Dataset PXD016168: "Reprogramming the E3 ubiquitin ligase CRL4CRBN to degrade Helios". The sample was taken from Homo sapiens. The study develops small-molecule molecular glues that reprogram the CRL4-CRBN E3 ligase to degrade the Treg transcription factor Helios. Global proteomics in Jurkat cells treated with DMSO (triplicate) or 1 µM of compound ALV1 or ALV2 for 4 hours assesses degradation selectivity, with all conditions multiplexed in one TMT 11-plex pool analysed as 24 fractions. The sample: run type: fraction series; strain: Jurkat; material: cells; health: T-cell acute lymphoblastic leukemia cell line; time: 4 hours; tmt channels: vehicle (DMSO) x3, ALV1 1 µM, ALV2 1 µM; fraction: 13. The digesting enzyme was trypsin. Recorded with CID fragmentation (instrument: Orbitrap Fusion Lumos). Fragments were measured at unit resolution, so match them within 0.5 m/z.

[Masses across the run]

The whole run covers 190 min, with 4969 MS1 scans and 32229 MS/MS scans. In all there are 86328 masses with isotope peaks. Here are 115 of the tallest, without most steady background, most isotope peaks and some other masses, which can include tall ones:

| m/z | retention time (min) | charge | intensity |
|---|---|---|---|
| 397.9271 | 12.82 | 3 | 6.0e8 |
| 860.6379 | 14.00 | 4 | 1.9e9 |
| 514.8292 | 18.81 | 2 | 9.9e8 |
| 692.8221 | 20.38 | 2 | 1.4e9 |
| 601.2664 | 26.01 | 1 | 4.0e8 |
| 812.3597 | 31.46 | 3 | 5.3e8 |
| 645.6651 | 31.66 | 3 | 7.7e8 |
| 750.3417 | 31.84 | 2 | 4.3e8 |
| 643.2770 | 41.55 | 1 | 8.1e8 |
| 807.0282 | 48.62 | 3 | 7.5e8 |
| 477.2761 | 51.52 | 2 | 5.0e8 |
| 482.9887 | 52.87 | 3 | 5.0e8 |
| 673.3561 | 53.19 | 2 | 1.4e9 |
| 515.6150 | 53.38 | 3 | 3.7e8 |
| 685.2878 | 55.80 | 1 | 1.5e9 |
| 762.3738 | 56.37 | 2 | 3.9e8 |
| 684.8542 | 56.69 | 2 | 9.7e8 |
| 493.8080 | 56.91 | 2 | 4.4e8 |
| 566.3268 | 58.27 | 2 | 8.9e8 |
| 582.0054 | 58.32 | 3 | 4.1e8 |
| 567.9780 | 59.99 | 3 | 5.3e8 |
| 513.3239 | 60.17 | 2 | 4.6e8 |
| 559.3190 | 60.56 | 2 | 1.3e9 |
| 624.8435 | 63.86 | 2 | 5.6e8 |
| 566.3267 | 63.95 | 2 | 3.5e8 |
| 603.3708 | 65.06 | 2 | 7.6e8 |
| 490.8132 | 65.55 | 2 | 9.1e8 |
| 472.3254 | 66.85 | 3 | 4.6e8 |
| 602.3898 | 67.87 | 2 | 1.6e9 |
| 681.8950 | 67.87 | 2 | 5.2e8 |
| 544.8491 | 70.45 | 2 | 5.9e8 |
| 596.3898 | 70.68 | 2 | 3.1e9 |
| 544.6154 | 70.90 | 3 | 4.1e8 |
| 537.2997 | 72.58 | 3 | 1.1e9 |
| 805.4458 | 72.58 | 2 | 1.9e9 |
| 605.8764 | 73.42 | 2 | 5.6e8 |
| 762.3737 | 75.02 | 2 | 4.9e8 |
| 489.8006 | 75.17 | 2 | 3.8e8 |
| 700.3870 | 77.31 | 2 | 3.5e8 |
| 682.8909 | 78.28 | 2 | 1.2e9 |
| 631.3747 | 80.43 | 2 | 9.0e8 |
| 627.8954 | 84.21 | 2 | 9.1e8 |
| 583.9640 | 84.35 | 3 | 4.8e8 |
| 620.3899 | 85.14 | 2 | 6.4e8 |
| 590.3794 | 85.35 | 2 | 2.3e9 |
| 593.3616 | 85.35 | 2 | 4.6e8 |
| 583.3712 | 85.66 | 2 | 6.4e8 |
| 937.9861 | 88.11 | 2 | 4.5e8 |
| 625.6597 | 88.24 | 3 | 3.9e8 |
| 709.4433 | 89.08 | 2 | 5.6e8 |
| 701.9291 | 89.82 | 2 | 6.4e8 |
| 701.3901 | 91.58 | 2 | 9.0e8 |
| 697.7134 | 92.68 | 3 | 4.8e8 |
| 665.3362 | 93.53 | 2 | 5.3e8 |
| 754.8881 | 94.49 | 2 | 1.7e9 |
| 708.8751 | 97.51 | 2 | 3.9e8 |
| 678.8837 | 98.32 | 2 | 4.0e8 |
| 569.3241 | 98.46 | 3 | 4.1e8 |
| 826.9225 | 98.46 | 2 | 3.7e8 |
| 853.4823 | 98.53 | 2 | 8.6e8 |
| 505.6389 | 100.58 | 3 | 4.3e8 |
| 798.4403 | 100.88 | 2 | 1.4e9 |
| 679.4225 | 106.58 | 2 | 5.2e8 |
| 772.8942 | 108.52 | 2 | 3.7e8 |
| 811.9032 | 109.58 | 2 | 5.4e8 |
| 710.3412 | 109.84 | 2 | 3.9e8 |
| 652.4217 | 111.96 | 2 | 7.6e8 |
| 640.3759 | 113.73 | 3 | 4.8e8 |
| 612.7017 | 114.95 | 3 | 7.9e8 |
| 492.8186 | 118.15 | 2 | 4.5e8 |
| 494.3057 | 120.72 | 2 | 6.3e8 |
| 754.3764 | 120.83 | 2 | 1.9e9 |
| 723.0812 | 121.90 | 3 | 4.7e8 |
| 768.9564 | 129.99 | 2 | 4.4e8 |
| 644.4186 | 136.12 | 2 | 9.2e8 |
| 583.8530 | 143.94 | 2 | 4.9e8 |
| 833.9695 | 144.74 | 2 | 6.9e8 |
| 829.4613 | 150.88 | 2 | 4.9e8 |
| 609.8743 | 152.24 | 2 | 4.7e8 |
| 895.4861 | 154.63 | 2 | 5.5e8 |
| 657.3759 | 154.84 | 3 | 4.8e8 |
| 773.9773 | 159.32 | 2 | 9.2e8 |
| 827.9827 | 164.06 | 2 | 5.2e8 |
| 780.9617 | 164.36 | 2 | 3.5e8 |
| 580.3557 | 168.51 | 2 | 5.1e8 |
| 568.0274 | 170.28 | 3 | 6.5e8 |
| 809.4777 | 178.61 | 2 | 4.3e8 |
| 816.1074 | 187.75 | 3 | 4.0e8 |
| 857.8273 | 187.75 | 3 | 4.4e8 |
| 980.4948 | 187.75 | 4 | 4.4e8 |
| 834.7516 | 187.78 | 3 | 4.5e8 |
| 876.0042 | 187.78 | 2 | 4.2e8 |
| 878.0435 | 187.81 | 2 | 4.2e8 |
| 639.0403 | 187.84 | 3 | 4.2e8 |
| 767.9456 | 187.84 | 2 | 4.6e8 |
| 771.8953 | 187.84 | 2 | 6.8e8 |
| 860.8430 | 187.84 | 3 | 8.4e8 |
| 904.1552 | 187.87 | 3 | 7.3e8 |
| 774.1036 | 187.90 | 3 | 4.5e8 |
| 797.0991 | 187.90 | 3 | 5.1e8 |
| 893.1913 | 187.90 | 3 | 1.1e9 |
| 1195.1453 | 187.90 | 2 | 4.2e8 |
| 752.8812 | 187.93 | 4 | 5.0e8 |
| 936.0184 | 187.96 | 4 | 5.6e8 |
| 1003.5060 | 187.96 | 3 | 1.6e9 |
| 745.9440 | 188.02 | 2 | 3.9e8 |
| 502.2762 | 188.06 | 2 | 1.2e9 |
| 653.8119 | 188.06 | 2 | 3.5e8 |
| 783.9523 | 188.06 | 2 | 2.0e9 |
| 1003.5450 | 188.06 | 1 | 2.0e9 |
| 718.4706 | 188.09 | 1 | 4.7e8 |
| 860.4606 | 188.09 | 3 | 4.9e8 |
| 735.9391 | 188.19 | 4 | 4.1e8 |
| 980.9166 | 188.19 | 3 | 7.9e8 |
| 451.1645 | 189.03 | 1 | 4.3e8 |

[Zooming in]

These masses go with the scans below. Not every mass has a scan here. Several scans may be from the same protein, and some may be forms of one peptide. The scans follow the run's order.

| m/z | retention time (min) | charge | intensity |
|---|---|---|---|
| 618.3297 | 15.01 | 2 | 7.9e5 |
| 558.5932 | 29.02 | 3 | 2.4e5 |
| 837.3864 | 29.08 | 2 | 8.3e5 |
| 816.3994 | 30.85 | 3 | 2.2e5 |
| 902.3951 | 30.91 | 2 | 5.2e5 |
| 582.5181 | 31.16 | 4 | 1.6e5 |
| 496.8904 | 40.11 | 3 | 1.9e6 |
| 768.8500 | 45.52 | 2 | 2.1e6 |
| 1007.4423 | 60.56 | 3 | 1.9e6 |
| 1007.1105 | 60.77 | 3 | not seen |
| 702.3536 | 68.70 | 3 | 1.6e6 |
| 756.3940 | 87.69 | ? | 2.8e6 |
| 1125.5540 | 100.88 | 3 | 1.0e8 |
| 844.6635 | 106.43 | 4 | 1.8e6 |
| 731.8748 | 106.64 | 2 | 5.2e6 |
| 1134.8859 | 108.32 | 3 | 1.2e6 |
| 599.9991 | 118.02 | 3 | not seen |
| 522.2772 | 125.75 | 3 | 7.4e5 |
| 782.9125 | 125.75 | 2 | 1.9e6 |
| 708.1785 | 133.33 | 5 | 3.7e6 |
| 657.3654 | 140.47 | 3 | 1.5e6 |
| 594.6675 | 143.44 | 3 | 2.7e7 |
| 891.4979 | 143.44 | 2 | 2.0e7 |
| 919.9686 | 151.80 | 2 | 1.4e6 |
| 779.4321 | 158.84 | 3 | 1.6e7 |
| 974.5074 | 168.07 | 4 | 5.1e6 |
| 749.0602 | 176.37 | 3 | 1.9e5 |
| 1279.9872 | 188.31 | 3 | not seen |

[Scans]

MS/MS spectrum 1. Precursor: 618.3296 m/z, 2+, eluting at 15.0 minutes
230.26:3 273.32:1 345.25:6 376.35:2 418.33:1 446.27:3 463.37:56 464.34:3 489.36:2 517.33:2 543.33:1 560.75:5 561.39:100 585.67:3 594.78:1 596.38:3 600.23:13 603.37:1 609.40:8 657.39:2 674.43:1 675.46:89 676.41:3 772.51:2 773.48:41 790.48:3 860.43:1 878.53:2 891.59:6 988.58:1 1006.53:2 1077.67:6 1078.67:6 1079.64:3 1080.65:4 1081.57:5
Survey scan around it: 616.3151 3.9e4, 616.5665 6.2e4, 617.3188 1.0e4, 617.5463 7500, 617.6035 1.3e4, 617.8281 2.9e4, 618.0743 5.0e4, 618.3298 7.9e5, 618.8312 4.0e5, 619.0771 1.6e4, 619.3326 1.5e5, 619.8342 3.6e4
Possible sequences:
- (tmt)-DTDPDSK(tmt) (99%)
Matched peaks: 345.25 [b_1] | 376.35 [y_1] | 418.33 [a_2] | 463.37 [y_2] | 464.34 [y_2+i] | 543.33 [b_3-H2O] | 561.39 [b_3] | 609.40 [parent-H2O^2] | 657.39 [y_4-H2O] | 675.46 [y_4] | 676.41 [y_4+i] | 772.51 [y_5-H2O] | 773.48 [b_5] | 790.48 [y_5] | 860.43 [b_6] | 891.59 [y_6]

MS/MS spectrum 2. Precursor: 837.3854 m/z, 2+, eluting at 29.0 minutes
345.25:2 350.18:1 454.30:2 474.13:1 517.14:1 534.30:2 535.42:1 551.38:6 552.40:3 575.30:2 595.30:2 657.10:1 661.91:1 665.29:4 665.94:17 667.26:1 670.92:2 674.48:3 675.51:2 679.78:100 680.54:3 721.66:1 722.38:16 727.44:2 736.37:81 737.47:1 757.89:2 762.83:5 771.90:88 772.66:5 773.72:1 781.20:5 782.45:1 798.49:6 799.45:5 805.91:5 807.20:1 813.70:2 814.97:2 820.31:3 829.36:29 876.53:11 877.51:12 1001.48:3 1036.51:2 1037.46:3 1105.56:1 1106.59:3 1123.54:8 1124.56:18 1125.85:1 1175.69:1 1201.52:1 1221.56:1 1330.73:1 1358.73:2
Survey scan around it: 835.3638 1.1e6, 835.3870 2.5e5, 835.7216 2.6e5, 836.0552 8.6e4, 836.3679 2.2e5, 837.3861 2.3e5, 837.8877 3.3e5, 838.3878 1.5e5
Possible sequences:
- (tmt)-DETVSDC(cam)SPHIAN (99%)
Matched peaks: 345.25 [b_1] | 454.30 [y_4] | 551.38 [y_5] | 552.40 [y_5+i] | 665.29 [y_12^2] | 674.48 [b_4] | 679.78 [b_10^2] | 798.49 [y_7] | 829.36 [parent-NH3^2] | 876.53 [b_6] | 1036.51 [b_7] | 1105.56 [b_8-H2O] | 1106.59 [b_8-NH3] | 1123.54 [b_8]

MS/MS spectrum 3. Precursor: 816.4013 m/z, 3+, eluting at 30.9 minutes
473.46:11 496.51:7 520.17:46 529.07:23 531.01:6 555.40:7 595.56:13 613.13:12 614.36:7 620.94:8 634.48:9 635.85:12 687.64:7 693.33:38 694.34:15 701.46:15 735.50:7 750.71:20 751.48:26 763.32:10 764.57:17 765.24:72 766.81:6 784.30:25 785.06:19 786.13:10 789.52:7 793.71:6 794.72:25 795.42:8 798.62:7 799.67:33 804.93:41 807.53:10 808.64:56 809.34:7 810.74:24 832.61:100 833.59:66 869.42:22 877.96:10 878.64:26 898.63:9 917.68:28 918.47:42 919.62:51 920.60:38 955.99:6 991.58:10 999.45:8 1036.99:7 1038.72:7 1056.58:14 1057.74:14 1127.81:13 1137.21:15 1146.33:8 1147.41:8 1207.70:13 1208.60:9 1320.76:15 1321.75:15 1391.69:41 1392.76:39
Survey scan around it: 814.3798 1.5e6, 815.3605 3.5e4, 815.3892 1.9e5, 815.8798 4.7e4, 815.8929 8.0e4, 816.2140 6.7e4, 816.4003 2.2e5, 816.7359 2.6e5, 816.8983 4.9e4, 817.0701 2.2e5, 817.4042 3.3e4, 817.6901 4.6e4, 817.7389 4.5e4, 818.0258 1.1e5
Possible sequences:
- (tmt)-TC(cam)SDGGPSSELAHSPTNSGK(tmt) (99%)
Matched peaks: 473.46 [b_2-H2O] | 520.17 [y_3] | 529.07 [y_8^2] | 595.56 [b_10-H2O^2] | 620.94 [y_10^2] | 634.48 [y_4] | 687.64 [b_12-H2O^2] | 693.33 [b_4] | 694.34 [b_4+i] | 735.50 [y_5] | 765.24 [b_13^2] | 789.52 [b_6-H2O] | 799.67 [b_14-H2O^2] | 807.53 [b_6] | 808.64 [b_14^2] | 810.74 [parent-H2O^3] | 832.61 [y_6] | 833.59 [y_6+i] | 877.96 [y_16^2] | 898.63 [b_16-H2O^2] | 919.62 [y_7] | 920.60 [y_7+i] | 991.58 [b_8] | 1038.72 [y_8-H2O] | 1056.58 [y_8] | 1127.81 [y_9] | 1207.70 [b_10] | 1208.60 [b_10+i] | 1320.76 [b_11] | 1321.75 [b_11+i] | 1391.69 [b_12] | 1392.76 [b_12+i]

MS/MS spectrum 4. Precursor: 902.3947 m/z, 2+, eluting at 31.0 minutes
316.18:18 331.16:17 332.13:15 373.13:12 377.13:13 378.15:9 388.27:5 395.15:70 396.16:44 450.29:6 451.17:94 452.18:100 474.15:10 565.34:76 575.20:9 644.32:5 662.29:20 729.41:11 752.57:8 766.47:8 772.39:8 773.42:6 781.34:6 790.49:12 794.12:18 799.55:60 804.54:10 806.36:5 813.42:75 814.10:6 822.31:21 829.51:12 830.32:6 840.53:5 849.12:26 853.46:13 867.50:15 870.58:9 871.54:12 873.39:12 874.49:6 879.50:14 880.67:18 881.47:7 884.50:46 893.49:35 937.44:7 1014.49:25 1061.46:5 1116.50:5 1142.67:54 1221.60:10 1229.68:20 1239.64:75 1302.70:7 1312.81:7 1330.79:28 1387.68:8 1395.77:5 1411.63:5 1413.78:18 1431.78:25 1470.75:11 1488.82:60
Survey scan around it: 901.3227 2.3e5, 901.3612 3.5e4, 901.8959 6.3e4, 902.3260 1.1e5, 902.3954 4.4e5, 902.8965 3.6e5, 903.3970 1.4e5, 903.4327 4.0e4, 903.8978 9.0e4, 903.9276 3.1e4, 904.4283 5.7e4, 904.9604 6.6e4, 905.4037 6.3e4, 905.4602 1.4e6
Possible sequences:
- (tmt)-YGDGGSTFQSTTGHC(cam) (99%)
Matched peaks: 316.18 [y_2] | 373.13 [y_3] | 450.29 [b_2] | 474.15 [y_4] | 565.34 [b_3] | 575.20 [y_5] | 644.32 [y_6-H2O] | 662.29 [y_6] | 766.47 [b_6] | 772.39 [y_7-H2O] | 790.49 [y_7] | 813.42 [b_14^2] | 867.50 [b_7] | 893.49 [parent-H2O^2] | 937.44 [y_8] | 1014.49 [b_8] | 1142.67 [b_9] | 1221.60 [y_12-H2O] | 1229.68 [b_10] | 1239.64 [y_12] | 1302.70 [a_11] | 1312.81 [b_11-H2O] | 1330.79 [b_11] | 1411.63 [y_14] | 1413.78 [b_12-H2O] | 1431.78 [b_12] | 1470.75 [b_13-H2O] | 1488.82 [b_13]

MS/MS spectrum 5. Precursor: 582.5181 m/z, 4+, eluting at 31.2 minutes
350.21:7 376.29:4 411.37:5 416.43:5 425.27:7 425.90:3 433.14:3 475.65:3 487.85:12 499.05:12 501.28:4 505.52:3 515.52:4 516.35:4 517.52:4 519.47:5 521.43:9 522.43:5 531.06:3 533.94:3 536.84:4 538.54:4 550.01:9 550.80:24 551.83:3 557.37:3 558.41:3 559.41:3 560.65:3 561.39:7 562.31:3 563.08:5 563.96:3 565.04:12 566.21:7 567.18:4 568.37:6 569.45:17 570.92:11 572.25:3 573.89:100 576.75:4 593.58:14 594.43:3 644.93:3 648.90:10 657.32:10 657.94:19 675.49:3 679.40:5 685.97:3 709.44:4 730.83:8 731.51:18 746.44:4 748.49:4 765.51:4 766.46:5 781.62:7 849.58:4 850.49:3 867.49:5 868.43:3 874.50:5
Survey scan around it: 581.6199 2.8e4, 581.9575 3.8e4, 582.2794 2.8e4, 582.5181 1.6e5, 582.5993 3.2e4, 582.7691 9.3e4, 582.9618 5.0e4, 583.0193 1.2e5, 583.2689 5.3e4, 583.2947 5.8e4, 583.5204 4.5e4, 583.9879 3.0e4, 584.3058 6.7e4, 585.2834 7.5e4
Possible sequences:
- (tmt)-YGDGGSTFQSTTGHC(cam)VHMR (99%)
Matched peaks: 487.85 [y_12^3] | 521.43 [y_13^3] | 550.01 [y_9^2] | 569.45 [y_15^3] | 593.58 [y_10^2] | 679.40 [b_5] | 766.46 [b_6] | 867.49 [b_7] | 868.43 [b_7+i]

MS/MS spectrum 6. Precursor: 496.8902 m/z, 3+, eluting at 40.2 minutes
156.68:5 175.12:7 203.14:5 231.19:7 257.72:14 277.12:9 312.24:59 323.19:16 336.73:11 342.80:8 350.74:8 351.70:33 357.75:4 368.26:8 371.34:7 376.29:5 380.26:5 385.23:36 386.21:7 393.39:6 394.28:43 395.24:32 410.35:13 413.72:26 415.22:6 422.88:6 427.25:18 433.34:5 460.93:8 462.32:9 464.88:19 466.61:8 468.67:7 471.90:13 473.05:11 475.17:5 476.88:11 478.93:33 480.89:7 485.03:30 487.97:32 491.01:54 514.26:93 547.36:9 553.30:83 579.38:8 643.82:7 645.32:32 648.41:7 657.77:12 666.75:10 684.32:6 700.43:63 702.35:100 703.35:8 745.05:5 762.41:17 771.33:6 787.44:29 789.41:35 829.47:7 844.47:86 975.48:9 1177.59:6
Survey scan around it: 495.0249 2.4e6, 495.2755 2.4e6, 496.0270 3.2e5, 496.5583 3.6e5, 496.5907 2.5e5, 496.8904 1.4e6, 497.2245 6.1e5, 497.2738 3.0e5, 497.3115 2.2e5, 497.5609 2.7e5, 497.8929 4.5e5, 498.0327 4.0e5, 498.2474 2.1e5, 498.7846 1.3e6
Possible sequences:
- (tmt)-YC(cam)FSGMSDHR (99%)
Matched peaks: 156.68 [y_2^2] | 175.12 [y_1] | 257.72 [y_4^2] | 312.24 [y_2] | 323.19 [y_5^2] | 342.80 [y_6-H2O^2] | 350.74 [b_3^2] | 351.70 [y_6^2] | 393.39 [b_1] | 394.28 [b_4^2] | 413.72 [b_5-H2O^2] | 422.88 [b_5^2] | 427.25 [y_3] | 468.67 [y_8^2] | 491.01 [parent-H2O^3] | 514.26 [y_4] | 553.30 [b_2] | 645.32 [y_5] | 657.77 [b_9^2] | 684.32 [y_6-H2O] | 700.43 [b_3] | 702.35 [y_6] | 703.35 [y_6+i] | 771.33 [y_7-H2O] | 787.44 [b_4] | 789.41 [y_7] | 844.47 [b_5] | 975.48 [b_6] | 1177.59 [b_8]

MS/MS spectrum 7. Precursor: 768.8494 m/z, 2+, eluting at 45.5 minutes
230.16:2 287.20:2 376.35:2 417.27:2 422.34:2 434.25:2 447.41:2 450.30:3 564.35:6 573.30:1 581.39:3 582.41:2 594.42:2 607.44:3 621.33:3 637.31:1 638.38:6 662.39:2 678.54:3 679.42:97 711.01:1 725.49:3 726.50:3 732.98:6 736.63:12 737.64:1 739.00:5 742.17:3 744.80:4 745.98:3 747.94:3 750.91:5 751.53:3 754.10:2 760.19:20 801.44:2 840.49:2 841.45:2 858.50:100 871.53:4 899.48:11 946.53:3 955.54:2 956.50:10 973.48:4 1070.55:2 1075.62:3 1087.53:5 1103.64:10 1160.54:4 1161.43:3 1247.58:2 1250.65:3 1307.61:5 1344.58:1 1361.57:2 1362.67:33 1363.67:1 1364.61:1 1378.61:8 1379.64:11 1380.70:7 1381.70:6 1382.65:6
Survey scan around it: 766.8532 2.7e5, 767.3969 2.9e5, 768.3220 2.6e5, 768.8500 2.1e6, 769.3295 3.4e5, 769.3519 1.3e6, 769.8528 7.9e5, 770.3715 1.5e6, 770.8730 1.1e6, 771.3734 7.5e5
Possible sequences:
- (tmt)-GYNDGYGFGSDR (99%)
Matched peaks: 417.27 [y_4-NH3] | 422.34 [a_2] | 434.25 [y_4] | 450.30 [b_2] | 581.39 [y_5] | 621.33 [y_6-NH3] | 638.38 [y_6] | 662.39 [b_4-NH3] | 679.42 [b_4] | 736.63 [b_5] | 737.64 [b_5+i] | 760.19 [parent-H2O^2] | 801.44 [y_7] | 840.49 [y_8-H2O] | 858.50 [y_8] | 871.53 [a_6] | 899.48 [b_6] | 956.50 [b_7] | 973.48 [y_9] | 1075.62 [a_8] | 1087.53 [y_10] | 1103.64 [b_8] | 1160.54 [b_9] | 1161.43 [b_9+i] | 1247.58 [b_10] | 1250.65 [y_11] | 1362.67 [b_11] | 1363.67 [b_11+i]

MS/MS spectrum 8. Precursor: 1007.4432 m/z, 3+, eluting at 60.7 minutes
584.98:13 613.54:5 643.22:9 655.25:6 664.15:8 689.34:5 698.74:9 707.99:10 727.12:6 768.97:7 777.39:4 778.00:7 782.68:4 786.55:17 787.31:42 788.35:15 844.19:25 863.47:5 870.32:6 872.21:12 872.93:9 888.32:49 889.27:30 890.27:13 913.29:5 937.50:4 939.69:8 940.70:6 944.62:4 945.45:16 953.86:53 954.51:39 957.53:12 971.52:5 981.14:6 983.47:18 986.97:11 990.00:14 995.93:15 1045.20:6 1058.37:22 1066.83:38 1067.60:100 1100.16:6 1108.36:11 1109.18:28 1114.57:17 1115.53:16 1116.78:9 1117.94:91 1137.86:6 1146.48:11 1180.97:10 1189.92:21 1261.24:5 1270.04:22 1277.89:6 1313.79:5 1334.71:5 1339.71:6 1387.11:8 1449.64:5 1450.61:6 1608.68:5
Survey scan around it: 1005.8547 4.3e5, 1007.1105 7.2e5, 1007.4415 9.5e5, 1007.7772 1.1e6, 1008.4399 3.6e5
Possible sequences: unassigned

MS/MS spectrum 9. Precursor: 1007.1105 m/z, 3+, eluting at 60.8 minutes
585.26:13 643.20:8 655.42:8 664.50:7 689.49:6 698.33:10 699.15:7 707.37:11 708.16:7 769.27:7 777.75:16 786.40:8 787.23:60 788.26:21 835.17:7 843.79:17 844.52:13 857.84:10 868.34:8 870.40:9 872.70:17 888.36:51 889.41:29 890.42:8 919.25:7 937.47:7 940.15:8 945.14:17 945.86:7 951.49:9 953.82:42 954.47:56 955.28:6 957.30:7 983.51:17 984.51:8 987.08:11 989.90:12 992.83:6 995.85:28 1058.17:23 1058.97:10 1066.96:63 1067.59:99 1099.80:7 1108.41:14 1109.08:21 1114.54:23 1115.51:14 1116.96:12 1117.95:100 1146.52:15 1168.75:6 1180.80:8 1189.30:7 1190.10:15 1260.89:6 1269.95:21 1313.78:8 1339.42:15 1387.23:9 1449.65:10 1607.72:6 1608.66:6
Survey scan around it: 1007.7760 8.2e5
Possible sequences:
- (tmt)-NPHTATTTN(deam)GTSGTNGYLLTGSC(cam)SM(ox)DD (55%)
- (tmt)-N(deam)PHTATTTNGTSGTNGYLLTGSC(cam)SM(ox)DD (5%)
- something unlisted (40%)
Matched peaks under the best match: 585.26 [b_9^2] | 643.20 [y_5] | 707.37 [b_12^2] | 769.27 [y_7-H2O] | 786.40 [b_14^2] | 787.23 [y_7] | 788.26 [y_7+i] | 843.79 [b_15^2] | 870.40 [y_8-H2O] | 888.36 [y_8] | 889.41 [y_8+i] | 953.82 [b_17^2] | 983.51 [y_9-H2O] | 984.51 [y_9-H2O+i] | 1066.96 [b_19^2] | 1114.54 [y_10] | 1115.51 [y_10+i] | 1116.96 [b_20^2] | 1168.75 [b_9] | 1189.30 [b_22^2]

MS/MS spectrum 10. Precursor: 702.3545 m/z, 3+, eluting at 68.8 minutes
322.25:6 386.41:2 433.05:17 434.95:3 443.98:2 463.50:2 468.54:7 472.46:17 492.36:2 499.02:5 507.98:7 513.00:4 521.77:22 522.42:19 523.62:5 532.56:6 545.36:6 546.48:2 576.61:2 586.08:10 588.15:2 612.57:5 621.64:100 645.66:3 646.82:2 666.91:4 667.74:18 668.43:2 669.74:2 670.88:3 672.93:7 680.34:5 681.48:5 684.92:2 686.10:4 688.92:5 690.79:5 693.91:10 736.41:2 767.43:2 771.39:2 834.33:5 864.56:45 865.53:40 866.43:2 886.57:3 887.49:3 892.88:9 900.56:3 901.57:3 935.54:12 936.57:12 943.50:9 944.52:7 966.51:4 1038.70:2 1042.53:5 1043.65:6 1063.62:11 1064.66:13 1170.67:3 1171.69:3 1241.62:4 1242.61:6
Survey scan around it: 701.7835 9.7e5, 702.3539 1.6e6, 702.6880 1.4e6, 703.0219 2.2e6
Possible sequences:
- (tmt)-SNNPEDGVQAPSSTAVFR (99%)
Matched peaks: 322.25 [y_2] | 433.05 [y_8^2] | 468.54 [y_9^2] | 472.46 [b_7^2] | 492.36 [y_4] | 521.77 [b_8^2] | 532.56 [y_10^2] | 545.36 [b_3] | 546.48 [b_3+i] | 586.08 [b_9^2] | 621.64 [b_10^2] | 667.74 [y_13^2] | 680.34 [y_6] | 767.43 [y_7] | 771.39 [b_5] | 864.56 [y_8] | 892.88 [b_16^2] | 935.54 [y_9] | 943.50 [b_7] | 944.52 [b_7+i] | 1042.53 [b_8] | 1063.62 [y_10] | 1170.67 [b_9] | 1241.62 [b_10]

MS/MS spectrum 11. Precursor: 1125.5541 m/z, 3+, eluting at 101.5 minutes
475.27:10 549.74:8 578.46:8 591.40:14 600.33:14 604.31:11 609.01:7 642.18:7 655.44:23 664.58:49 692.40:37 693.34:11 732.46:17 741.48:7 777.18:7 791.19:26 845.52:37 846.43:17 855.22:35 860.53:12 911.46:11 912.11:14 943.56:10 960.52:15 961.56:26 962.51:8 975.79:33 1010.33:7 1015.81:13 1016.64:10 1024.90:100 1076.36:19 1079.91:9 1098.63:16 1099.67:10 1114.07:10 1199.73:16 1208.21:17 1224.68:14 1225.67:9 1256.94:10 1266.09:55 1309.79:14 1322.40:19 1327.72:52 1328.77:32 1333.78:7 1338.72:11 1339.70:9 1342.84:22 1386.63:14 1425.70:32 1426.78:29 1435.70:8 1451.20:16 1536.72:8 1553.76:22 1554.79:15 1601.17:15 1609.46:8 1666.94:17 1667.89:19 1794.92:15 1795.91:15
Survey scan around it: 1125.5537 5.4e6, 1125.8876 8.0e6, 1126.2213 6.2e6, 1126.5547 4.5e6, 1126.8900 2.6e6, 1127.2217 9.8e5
Possible sequences:
- (tmt)-FEGEPATHTQPGVQLQSNTYDLQESNVR (99%)
Matched peaks: 475.27 [y_4] | 549.74 [b_8^2] | 600.33 [b_9^2] | 604.31 [y_5] | 664.58 [b_10^2] | 692.40 [b_4] | 693.34 [b_4+i] | 732.46 [y_6] | 741.48 [b_12^2] | 791.19 [b_13^2] | 845.52 [y_7] | 846.43 [y_7+i] | 855.22 [b_14^2] | 860.53 [b_6] | 911.46 [b_15^2] | 943.56 [b_7-H2O or y_8-NH3] | 960.52 [y_8] | 961.56 [b_7] | 962.51 [b_7+i] | 975.79 [b_16^2] | 1010.33 [b_17-H2O^2] | 1024.90 [y_18^2] | 1076.36 [b_18^2] | 1098.63 [b_8] | 1099.67 [b_8+i] | 1224.68 [y_10] | 1225.67 [y_10+i] | 1266.09 [b_21^2] | 1309.79 [b_10-H2O] | 1322.40 [b_22^2] | 1327.72 [b_10] | 1328.77 [b_10+i] | 1338.72 [y_11] | 1339.70 [y_11+i] | 1386.63 [b_23^2] | 1425.70 [y_12] | 1426.78 [y_12+i] | 1536.72 [y_13-NH3] | 1553.76 [y_13] | 1554.79 [y_13+i] | 1601.17 [b_27^2] | 1666.94 [y_14] | 1667.89 [y_14+i] | 1794.92 [y_15] | 1795.91 [y_15+i]

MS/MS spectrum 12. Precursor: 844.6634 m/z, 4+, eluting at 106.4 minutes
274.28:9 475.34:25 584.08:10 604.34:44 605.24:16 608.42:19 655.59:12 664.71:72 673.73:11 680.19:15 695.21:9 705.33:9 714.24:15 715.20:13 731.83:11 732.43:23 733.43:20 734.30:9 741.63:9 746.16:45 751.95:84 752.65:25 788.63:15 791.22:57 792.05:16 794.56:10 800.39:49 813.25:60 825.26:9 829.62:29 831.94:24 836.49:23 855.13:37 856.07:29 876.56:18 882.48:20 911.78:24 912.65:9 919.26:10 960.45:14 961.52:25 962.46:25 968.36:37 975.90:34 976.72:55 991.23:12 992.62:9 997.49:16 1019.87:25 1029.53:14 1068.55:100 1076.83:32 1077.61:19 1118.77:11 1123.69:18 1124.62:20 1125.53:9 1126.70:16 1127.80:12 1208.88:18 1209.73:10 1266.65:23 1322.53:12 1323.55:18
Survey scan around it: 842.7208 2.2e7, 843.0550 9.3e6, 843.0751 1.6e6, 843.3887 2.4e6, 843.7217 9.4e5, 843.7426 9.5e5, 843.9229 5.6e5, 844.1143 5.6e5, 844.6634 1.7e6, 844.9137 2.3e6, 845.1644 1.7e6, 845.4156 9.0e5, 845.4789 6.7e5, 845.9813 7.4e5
Possible sequences:
- (tmt)-FEGEPATHTQ(deam)PGVQLQSNTYDLQESNVR (30%)
- (tmt)-FEGEPATHTQPGVQ(deam)LQSNTYDLQESNVR (25%)
- (tmt)-FEGEPATHTQPGVQLQ(deam)SNTYDLQESNVR (25%)
- (tmt)-FEGEPATHTQPGVQLQSN(deam)TYDLQESNVR (5%)
Matched peaks under the best match: 274.28 [y_2] | 475.34 [y_4] | 604.34 [y_5] | 605.24 [y_5+i] | 664.71 [b_10^2] | 732.43 [y_6] | 960.45 [y_8] | 961.52 [b_7] | 975.90 [y_17^2 or b_16^2] | 1019.87 [b_17^2] | 1076.83 [b_18^2] | 1123.69 [y_9] | 1208.88 [b_20^2]

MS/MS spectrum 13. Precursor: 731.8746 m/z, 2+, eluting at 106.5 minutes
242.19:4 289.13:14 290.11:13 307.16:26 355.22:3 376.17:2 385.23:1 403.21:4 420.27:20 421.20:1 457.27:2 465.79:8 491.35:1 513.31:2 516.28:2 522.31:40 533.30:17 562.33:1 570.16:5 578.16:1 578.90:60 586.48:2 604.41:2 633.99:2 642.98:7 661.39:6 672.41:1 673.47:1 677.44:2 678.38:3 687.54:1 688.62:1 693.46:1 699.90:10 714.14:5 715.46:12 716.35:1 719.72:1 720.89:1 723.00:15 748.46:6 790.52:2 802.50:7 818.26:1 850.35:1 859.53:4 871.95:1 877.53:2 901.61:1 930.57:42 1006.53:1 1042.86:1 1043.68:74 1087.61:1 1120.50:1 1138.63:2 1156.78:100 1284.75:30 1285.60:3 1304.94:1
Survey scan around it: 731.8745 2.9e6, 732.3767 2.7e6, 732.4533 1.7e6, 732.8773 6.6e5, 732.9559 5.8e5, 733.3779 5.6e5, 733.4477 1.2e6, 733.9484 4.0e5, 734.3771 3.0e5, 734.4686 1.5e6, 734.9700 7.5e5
Possible sequences:
- (tmt)-LNEESGALLQC(cam) (99%)
Matched peaks: 289.13 [y_2-H2O] | 307.16 [y_2] | 403.21 [y_3-NH3] | 420.27 [y_3] | 421.20 [y_3+i] | 516.28 [y_4-NH3] | 533.30 [y_4] | 586.48 [b_3] | 661.39 [y_6] | 715.46 [b_4] | 716.35 [b_4+i] | 723.00 [parent-H2O^2] | 748.46 [y_7] | 802.50 [b_5] | 859.53 [b_6] | 930.57 [b_7] | 1043.68 [b_8] | 1156.78 [b_9] | 1284.75 [b_10] | 1285.60 [b_10+i]

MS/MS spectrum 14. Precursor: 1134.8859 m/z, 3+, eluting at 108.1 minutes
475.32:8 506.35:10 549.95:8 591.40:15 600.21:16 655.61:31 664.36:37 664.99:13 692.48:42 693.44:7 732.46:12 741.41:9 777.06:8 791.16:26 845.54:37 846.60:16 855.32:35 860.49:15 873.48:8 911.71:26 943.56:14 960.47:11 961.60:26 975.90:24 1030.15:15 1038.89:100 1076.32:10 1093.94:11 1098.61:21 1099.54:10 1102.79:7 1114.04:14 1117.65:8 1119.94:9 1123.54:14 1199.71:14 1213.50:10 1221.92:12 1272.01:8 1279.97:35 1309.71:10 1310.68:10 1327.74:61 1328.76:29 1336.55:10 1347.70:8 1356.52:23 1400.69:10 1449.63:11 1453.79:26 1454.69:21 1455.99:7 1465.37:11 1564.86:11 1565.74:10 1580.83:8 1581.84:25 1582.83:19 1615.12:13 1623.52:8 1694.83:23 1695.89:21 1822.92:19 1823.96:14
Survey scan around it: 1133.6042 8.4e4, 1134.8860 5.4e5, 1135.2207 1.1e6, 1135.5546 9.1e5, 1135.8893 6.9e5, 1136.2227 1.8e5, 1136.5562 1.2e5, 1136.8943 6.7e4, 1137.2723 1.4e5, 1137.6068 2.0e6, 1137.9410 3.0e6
Against scan 11, the neutral mass is about 28.00 Da heavier. The peaks in common include scan 11's b_14^2, b_15^2, b_16^2, b_18^2, y_4, y_6, y_7 and y_8. Moved by the same mass, divided by the ion's charge: that scan's b_21^2 to 1279.97, b_22^2 to 1336.55, b_27^2 to 1615.12, y_12 to 1453.79, y_13 to 1581.84.
Possible sequences:
- (tmt)-FEGEPATHTQPGVQLQSNT(fo)YDLQESNVR (55%)
- (tmt)-FEGEPATHTQPGVQLQS(fo)NTYDLQESNVR (35%)
Matched peaks under the best match: 475.32 [y_4] | 506.35 [b_2] | 549.95 [b_8^2] | 664.36 [b_10^2] | 692.48 [b_4] | 693.44 [b_4+i] | 732.46 [y_6] | 741.41 [b_12^2] | 791.16 [b_13^2] | 845.54 [y_7] | 846.60 [y_7+i] | 855.32 [b_14^2] | 860.49 [b_6] | 911.71 [b_15^2] | 943.56 [b_7-H2O or y_8-NH3] | 960.47 [y_8] | 961.60 [b_7 or y_16^2] | 975.90 [b_16^2] | 1038.89 [y_18^2] | 1076.32 [b_18^2] | 1098.61 [b_8] | 1099.54 [b_8+i] | 1102.79 [y_19^2] | 1123.54 [y_9] | 1199.71 [b_9] | 1221.92 [y_21^2] | 1272.01 [y_22^2] | 1279.97 [b_21^2] | 1309.71 [b_10-H2O] | 1310.68 [b_10-NH3] | 1327.74 [b_10] | 1328.76 [b_10+i] | 1336.55 [b_22^2] | 1356.52 [y_24^2] | 1449.63 [y_26^2] | 1453.79 [y_12] | 1454.69 [y_12+i] | 1455.99 [b_24-H2O^2] | 1580.83 [b_13] | 1581.84 [y_13] | 1582.83 [y_13+i] | 1615.12 [b_27^2] | 1694.83 [y_14] | 1695.89 [y_14+i] | 1822.92 [y_15] | 1823.96 [y_15+i]

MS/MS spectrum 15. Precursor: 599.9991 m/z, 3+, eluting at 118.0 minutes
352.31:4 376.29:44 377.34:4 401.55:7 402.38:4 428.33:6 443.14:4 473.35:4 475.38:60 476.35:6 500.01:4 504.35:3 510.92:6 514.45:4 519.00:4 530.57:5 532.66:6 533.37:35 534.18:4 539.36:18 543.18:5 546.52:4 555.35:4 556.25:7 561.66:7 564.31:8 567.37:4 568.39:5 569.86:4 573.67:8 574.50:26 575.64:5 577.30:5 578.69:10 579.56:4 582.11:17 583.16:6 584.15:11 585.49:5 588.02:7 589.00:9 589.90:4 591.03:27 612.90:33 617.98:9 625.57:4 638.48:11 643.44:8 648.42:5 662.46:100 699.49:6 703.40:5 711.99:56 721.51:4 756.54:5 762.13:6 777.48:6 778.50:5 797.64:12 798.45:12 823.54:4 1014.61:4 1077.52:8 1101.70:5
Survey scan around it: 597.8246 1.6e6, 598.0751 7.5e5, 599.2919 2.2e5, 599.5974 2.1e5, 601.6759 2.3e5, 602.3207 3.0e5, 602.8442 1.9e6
Possible sequences:
- (tmt)-M(ox)LGTEGGEGFVVK(tmt) (99%)
Matched peaks: 376.29 [y_1] | 475.38 [y_2] | 476.35 [y_2+i] | 539.36 [b_9^2] | 574.50 [y_3] | 575.64 [y_3+i] | 612.90 [b_10^2] | 648.42 [b_4] | 662.46 [b_11^2] | 721.51 [y_4] | 777.48 [b_5] | 1077.52 [b_9]

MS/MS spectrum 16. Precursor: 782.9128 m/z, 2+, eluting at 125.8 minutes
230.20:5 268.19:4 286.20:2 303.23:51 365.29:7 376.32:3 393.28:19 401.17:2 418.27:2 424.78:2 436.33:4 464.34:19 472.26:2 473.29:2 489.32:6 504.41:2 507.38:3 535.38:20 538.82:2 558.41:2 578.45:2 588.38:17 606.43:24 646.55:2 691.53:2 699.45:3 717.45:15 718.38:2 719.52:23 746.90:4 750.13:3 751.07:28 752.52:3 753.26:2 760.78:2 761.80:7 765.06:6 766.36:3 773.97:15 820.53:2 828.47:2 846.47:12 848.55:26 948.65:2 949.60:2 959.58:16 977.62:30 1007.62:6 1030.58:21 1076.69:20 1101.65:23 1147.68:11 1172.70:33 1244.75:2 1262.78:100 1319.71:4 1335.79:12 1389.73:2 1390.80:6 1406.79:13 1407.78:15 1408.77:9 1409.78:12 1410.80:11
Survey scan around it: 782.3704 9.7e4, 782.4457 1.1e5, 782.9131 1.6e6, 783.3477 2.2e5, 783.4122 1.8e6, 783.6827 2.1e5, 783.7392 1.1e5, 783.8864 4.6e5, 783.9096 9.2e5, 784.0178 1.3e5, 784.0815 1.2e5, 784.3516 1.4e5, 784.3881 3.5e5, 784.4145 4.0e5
Possible sequences:
- (tmt)-YAAALEEVADGAR (99%)
Matched peaks: 286.20 [y_3-NH3] | 303.23 [y_3] | 365.29 [a_1] | 393.28 [b_1] | 401.17 [y_4-NH3] | 418.27 [y_4] | 436.33 [a_2] | 464.34 [b_2] | 472.26 [y_5-NH3] | 489.32 [y_5] | 507.38 [a_3] | 535.38 [b_3] | 578.45 [a_4] | 588.38 [y_6 or b_4-H2O] | 606.43 [b_4] | 691.53 [a_5] | 699.45 [y_7-H2O] | 717.45 [y_7] | 718.38 [y_7+i] | 719.52 [b_5] | 773.97 [parent-H2O^2] | 828.47 [y_8-H2O] | 846.47 [y_8] | 848.55 [b_6] | 949.60 [a_7] | 959.58 [y_9] | 977.62 [b_7] | 1030.58 [y_10] | 1076.69 [b_8] | 1101.65 [y_11] | 1147.68 [b_9] | 1172.70 [y_12] | 1244.75 [b_10-H2O] | 1262.78 [b_10] | 1319.71 [b_11] | 1390.80 [b_12]

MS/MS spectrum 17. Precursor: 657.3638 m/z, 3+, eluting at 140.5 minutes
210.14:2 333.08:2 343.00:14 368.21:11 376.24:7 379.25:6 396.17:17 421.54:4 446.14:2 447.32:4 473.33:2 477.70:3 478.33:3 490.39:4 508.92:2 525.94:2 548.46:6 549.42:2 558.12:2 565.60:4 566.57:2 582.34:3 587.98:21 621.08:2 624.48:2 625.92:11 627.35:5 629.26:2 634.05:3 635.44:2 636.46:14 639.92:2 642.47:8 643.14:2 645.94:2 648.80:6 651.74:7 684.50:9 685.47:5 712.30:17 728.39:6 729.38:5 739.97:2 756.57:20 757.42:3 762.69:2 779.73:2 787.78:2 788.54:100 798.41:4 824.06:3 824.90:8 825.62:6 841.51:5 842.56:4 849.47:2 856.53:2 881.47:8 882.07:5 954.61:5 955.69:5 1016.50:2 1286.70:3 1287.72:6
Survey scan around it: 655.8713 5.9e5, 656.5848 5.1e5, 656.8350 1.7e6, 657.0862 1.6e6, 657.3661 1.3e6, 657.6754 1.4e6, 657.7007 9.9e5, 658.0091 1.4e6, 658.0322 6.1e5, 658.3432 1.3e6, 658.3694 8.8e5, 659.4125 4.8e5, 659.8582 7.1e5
Possible sequences:
- (tmt)-GDINVLLC(cam)GDPGT(-h2o)AK(tmt) (25%)
- something unlisted (75%)
Matched peaks: 343.00 [y_5^2] | 376.24 [y_1] | 447.32 [y_2] | 508.92 [y_8^2] | 629.26 [b_4] | 684.50 [y_5] | 685.47 [y_5+i] | 712.30 [b_12-H2O^2 or b_12-NH3^2] | 788.54 [b_14-H2O^2] | 841.51 [b_6] | 856.53 [y_7] | 954.61 [b_7] | 1016.50 [y_8] | 1286.70 [b_10]

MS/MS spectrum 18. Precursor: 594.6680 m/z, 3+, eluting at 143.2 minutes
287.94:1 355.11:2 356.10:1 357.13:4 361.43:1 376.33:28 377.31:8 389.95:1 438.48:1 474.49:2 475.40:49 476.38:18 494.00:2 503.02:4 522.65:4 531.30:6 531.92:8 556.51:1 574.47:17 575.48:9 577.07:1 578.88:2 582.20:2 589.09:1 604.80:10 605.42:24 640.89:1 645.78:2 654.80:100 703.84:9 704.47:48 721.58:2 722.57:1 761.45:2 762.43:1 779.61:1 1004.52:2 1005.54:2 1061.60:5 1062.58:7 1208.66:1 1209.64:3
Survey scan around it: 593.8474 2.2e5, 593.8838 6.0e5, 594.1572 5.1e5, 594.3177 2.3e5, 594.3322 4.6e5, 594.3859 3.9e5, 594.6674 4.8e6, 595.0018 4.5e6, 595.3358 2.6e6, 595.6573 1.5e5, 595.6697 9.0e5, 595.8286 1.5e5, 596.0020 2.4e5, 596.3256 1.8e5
Compared with scan 15, this peptide measures about 15.99 Da lighter. Shared peaks include that scan's y_1, y_2 and y_3. Moved by the same mass, divided by the ion's charge: that scan's b_9 to 1061.60, b_10^2 to 604.80.
Possible sequences:
- (tmt)-MLGTEGGEGFVVK(tmt) (99%)
Matched peaks: 376.33 [y_1] | 377.31 [y_1+i] | 475.40 [y_2] | 476.38 [y_2+i] | 574.47 [y_3] | 604.80 [b_10^2] | 654.80 [y_11^2 or b_11^2] | 703.84 [b_12^2] | 1004.52 [b_8] | 1061.60 [b_9] | 1208.66 [b_10]

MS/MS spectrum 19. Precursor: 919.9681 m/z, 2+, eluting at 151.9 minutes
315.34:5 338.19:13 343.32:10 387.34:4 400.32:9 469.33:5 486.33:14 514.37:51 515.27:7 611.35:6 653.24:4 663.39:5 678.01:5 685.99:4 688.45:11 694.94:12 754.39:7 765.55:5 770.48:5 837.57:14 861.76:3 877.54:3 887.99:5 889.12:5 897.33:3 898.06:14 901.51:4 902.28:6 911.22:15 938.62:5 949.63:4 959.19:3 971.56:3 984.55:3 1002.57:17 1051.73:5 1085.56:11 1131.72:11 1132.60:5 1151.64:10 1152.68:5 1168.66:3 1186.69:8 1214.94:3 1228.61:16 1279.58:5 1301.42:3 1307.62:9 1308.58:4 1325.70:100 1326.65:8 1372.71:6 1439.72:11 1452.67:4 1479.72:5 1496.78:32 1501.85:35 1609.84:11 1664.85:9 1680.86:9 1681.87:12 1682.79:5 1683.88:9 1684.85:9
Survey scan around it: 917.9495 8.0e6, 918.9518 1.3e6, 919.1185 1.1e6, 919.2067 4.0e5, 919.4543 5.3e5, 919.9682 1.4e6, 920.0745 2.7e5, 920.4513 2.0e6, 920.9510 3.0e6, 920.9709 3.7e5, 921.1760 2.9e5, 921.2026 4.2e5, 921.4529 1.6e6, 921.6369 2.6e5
Possible sequences:
- (tmt)-LGNPPETFTWEYR (99%)
Matched peaks: 315.34 [a_1] | 338.19 [y_2] | 343.32 [b_1] | 400.32 [b_2] | 486.33 [a_3] | 514.37 [b_3] | 515.27 [b_3+i] | 611.35 [b_4] | 653.24 [y_4] | 663.39 [y_10^2] | 754.39 [y_5] | 837.57 [b_6] | 901.51 [y_6] | 911.22 [parent-H2O^2] | 938.62 [b_7] | 984.55 [y_7-H2O] | 1002.57 [y_7] | 1085.56 [b_8] | 1131.72 [y_8] | 1132.60 [y_8+i] | 1168.66 [b_9-H2O] | 1186.69 [b_9] | 1228.61 [y_9] | 1307.62 [y_10-H2O] | 1325.70 [y_10] | 1326.65 [y_10+i] | 1372.71 [b_10] | 1439.72 [y_11] | 1479.72 [y_12-NH3] | 1496.78 [y_12] | 1501.85 [b_11] | 1664.85 [b_12]

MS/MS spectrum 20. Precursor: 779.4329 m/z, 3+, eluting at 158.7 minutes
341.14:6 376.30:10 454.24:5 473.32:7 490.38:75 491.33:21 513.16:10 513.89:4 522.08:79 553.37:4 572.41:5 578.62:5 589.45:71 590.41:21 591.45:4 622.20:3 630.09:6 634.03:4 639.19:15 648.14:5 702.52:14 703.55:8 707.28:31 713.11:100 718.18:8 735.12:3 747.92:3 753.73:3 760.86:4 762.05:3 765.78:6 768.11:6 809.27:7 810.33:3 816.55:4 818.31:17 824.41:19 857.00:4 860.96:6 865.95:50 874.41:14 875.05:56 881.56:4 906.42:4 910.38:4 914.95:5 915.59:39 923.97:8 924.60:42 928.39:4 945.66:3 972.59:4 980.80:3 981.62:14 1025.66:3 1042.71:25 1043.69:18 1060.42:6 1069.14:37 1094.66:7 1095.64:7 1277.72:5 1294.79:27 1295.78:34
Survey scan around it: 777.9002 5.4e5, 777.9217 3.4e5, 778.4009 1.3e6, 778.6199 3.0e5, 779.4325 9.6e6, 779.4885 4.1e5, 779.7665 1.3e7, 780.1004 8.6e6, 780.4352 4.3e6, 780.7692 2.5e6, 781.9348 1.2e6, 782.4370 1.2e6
Possible sequences:
- TVPLAGHVGFDSLPDQLVNK(tmt) (99%)
Matched peaks: 376.30 [y_1] | 490.38 [y_2] | 491.33 [y_2+i] | 522.08 [y_7^2] | 572.41 [y_3-NH3] | 589.45 [y_3] | 590.41 [y_3+i] | 648.14 [b_13^2] | 702.52 [y_4] | 703.55 [y_4+i] | 713.11 [y_18^3] | 818.31 [b_16^2] | 865.95 [b_17-H2O^2 or b_17-NH3^2] | 874.41 [b_17^2] | 923.97 [b_18^2] | 945.66 [y_6] | 1025.66 [y_7-NH3] | 1042.71 [y_7] | 1043.69 [y_7+i] | 1094.66 [b_11] | 1294.79 [b_13]

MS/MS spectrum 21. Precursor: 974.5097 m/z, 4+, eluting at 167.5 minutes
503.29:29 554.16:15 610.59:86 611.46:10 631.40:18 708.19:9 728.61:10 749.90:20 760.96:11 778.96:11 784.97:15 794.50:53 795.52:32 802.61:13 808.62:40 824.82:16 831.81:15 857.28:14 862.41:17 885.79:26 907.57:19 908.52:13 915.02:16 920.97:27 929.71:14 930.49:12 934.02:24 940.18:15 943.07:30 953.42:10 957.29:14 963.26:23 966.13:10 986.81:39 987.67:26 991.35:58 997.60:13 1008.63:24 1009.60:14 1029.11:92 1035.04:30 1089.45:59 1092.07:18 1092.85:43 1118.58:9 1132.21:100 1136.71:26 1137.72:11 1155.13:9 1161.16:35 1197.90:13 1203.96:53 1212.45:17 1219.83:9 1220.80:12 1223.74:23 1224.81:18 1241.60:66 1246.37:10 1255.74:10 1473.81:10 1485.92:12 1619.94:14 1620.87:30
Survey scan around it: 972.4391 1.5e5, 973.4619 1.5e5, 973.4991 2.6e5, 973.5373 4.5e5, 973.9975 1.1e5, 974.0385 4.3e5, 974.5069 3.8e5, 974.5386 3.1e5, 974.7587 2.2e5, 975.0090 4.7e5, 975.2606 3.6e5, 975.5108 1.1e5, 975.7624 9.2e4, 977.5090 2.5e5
Possible sequences:
- (tmt)-HRPEPLFIPPPPSYNPNPAASYSGATLYQSQLR (99%)
Matched peaks: 503.29 [y_4] | 554.16 [b_7^2] | 610.59 [b_8^2] | 631.40 [y_5] | 794.50 [y_6] | 795.52 [y_6+i] | 857.28 [y_16^2] | 907.57 [y_7] | 908.52 [y_7+i] | 929.71 [b_14^2] | 986.81 [b_15^2] | 1008.63 [y_8] | 1009.60 [y_8+i] | 1035.04 [b_16^2] | 1092.07 [b_17^2 or y_20-H2O^2] | 1136.71 [y_10] | 1137.72 [y_10+i] | 1219.83 [b_8] | 1223.74 [y_11] | 1224.81 [y_11+i] | 1241.60 [y_23^2] | 1246.37 [b_21-H2O^2] | 1473.81 [y_13] | 1485.92 [b_26-H2O^2]

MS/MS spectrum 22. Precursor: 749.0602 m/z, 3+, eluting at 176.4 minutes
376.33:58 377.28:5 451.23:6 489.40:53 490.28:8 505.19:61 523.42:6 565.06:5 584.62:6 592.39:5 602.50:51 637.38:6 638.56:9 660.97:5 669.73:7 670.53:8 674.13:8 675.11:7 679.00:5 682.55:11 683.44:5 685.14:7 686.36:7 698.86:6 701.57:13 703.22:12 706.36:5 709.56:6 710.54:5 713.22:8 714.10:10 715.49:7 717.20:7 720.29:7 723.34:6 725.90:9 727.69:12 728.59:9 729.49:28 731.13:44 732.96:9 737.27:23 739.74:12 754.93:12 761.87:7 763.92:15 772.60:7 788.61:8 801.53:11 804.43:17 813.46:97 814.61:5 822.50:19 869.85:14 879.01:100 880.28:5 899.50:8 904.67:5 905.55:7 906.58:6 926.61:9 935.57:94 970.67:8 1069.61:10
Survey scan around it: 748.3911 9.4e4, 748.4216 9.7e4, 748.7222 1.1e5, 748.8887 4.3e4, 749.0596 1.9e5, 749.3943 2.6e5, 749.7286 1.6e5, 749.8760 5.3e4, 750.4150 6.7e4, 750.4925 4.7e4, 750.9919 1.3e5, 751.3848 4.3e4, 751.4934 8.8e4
Possible sequences:
- (tmt)-DYGEFEVDDGTSVLLK(tmt) (99%)
Matched peaks: 376.33 [y_1] | 377.28 [y_1+i] | 489.40 [y_2] | 602.50 [y_3] | 638.56 [y_10^2] | 679.00 [b_10^2] | 701.57 [y_4] | 703.22 [y_11^2] | 729.49 [b_11^2] | 763.92 [b_12-H2O^2] | 788.61 [y_5] | 813.46 [b_13-H2O^2 or a_5] | 822.50 [b_13^2] | 869.85 [y_14^2 or b_14-H2O^2] | 879.01 [b_14^2] | 926.61 [b_15-H2O^2] | 935.57 [b_15^2] | 1069.61 [b_7]

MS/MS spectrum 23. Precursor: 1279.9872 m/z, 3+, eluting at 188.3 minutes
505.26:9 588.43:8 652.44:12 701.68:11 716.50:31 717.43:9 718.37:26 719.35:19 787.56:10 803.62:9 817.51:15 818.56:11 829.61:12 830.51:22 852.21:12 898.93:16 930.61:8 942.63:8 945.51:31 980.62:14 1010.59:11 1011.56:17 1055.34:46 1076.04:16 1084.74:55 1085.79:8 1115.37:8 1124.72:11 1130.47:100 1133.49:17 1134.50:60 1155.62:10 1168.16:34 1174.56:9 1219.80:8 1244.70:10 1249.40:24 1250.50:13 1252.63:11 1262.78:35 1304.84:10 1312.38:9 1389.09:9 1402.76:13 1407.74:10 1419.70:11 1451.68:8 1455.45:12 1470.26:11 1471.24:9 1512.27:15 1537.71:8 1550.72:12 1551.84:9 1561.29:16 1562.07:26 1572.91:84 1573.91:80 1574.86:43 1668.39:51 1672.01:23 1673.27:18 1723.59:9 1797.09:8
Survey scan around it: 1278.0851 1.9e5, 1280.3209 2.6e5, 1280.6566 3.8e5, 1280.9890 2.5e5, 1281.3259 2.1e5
Possible sequences:
- (tmt)-SSLAQPQMMVVSDVADMFVPLLDGFLVNVNESR (90%)
Matched peaks: 505.26 [y_4] | 588.43 [b_4] | 716.50 [b_5] | 717.43 [b_5+i] | 718.37 [y_6] | 817.51 [y_7] | 930.61 [y_8] | 1010.59 [b_17^2] | 1124.72 [b_19-H2O^2] | 1133.49 [b_19^2] | 1134.50 [y_10] | 1562.07 [y_28^2] | 1572.91 [y_14] | 1573.91 [y_14+i] | 1672.01 [y_15]

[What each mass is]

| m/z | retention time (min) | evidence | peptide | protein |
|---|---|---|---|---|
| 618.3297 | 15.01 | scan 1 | (tmt)-DTDPDSK(tmt) | SEPTIN6 (or a close relative) |
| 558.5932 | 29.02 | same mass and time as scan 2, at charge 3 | (tmt)-DETVSDC(cam)SPHIAN | CAPZB |
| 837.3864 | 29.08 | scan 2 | (tmt)-DETVSDC(cam)SPHIAN | CAPZB |
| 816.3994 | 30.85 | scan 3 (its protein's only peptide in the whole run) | (tmt)-TC(cam)SDGGPSSELAHSPTNSGK(tmt) | PRAG1 (rests on one peptide) |
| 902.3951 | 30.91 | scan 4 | (tmt)-YGDGGSTFQSTTGHC(cam) | HNRNPH1 |
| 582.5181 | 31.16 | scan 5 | (tmt)-YGDGGSTFQSTTGHC(cam)VHMR | HNRNPH1 |
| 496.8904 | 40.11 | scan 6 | (tmt)-YC(cam)FSGMSDHR | HNRNPH1 (or a close relative) |
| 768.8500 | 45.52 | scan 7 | (tmt)-GYNDGYGFGSDR | HNRNPH1 (or a close relative) |
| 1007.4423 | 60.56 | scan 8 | unlabelled | - |
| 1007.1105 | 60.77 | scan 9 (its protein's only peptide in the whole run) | (tmt)-NPHTATTTN(deam)GTSGTNGYLLTGSC(cam)SM(ox)DD (uncertain) | CERS6, if the peptide is right (rests on one peptide) |
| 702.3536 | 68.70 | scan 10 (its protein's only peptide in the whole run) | (tmt)-SNNPEDGVQAPSSTAVFR | TTC28 (rests on one peptide) |
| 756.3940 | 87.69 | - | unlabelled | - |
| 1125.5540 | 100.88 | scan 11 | (tmt)-FEGEPATHTQPGVQLQSNTYDLQESNVR | SEPTIN6 |
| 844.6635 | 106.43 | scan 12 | (tmt)-FEGEPATHTQ(deam)PGVQLQSNTYDLQESNVR (site uncertain) | SEPTIN6 |
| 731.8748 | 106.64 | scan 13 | (tmt)-LNEESGALLQC(cam) | SEC24C |
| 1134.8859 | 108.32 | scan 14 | (tmt)-FEGEPATHTQPGVQLQSNT(fo)YDLQESNVR (site uncertain) | SEPTIN6 |
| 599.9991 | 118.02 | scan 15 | (tmt)-M(ox)LGTEGGEGFVVK(tmt) | HNRNPH1 |
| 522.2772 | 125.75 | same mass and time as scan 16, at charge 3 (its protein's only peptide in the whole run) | (tmt)-YAAALEEVADGAR | DGCR6L (rests on one peptide) |
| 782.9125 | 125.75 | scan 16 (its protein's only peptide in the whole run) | (tmt)-YAAALEEVADGAR | DGCR6L (rests on one peptide) |
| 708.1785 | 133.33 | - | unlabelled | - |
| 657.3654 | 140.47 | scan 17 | (tmt)-GDINVLLC(cam)GDPGT(-h2o)AK(tmt) (only a guess) | MCM2, if the peptide is right |
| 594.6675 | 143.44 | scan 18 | (tmt)-MLGTEGGEGFVVK(tmt) | HNRNPH1 |
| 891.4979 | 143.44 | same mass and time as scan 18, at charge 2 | (tmt)-MLGTEGGEGFVVK(tmt) | HNRNPH1 |
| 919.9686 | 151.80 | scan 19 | (tmt)-LGNPPETFTWEYR | BLMH |
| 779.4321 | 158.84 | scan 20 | TVPLAGHVGFDSLPDQLVNK(tmt) | SEPTIN6 |
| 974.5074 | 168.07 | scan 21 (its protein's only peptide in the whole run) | (tmt)-HRPEPLFIPPPPSYNPNPAASYSGATLYQSQLR | TRERF1 (rests on one peptide) |
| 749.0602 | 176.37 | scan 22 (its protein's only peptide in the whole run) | (tmt)-DYGEFEVDDGTSVLLK(tmt) | GINS1 (rests on one peptide) |
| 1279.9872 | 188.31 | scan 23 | (tmt)-SSLAQPQMMVVSDVADMFVPLLDGFLVNVNESR | SEC24C |

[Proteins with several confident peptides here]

- Scans 1, 11, 12, 14 and 20: 3 peptides of Septin-6 (SEPTIN6, Q14141). These scans cover residues 16-35, 67-94 and 310-316 of its 434 residues. 1 of the peptides could also come from a close relative.
- Scans 4, 5, 6, 7, 15 and 18: 5 peptides of Heterogeneous nuclear ribonucleoprotein H (HNRNPH1, P31943). These scans cover residues 2-14, 248-259 and 266-294 of its 449 residues. 2 of the peptides could also come from a close relative.
- Scans 13 and 23: 2 peptides of Protein transport protein Sec24C (SEC24C, P53992). These scans cover residues 563-595 and 799-809 of its 1094 residues.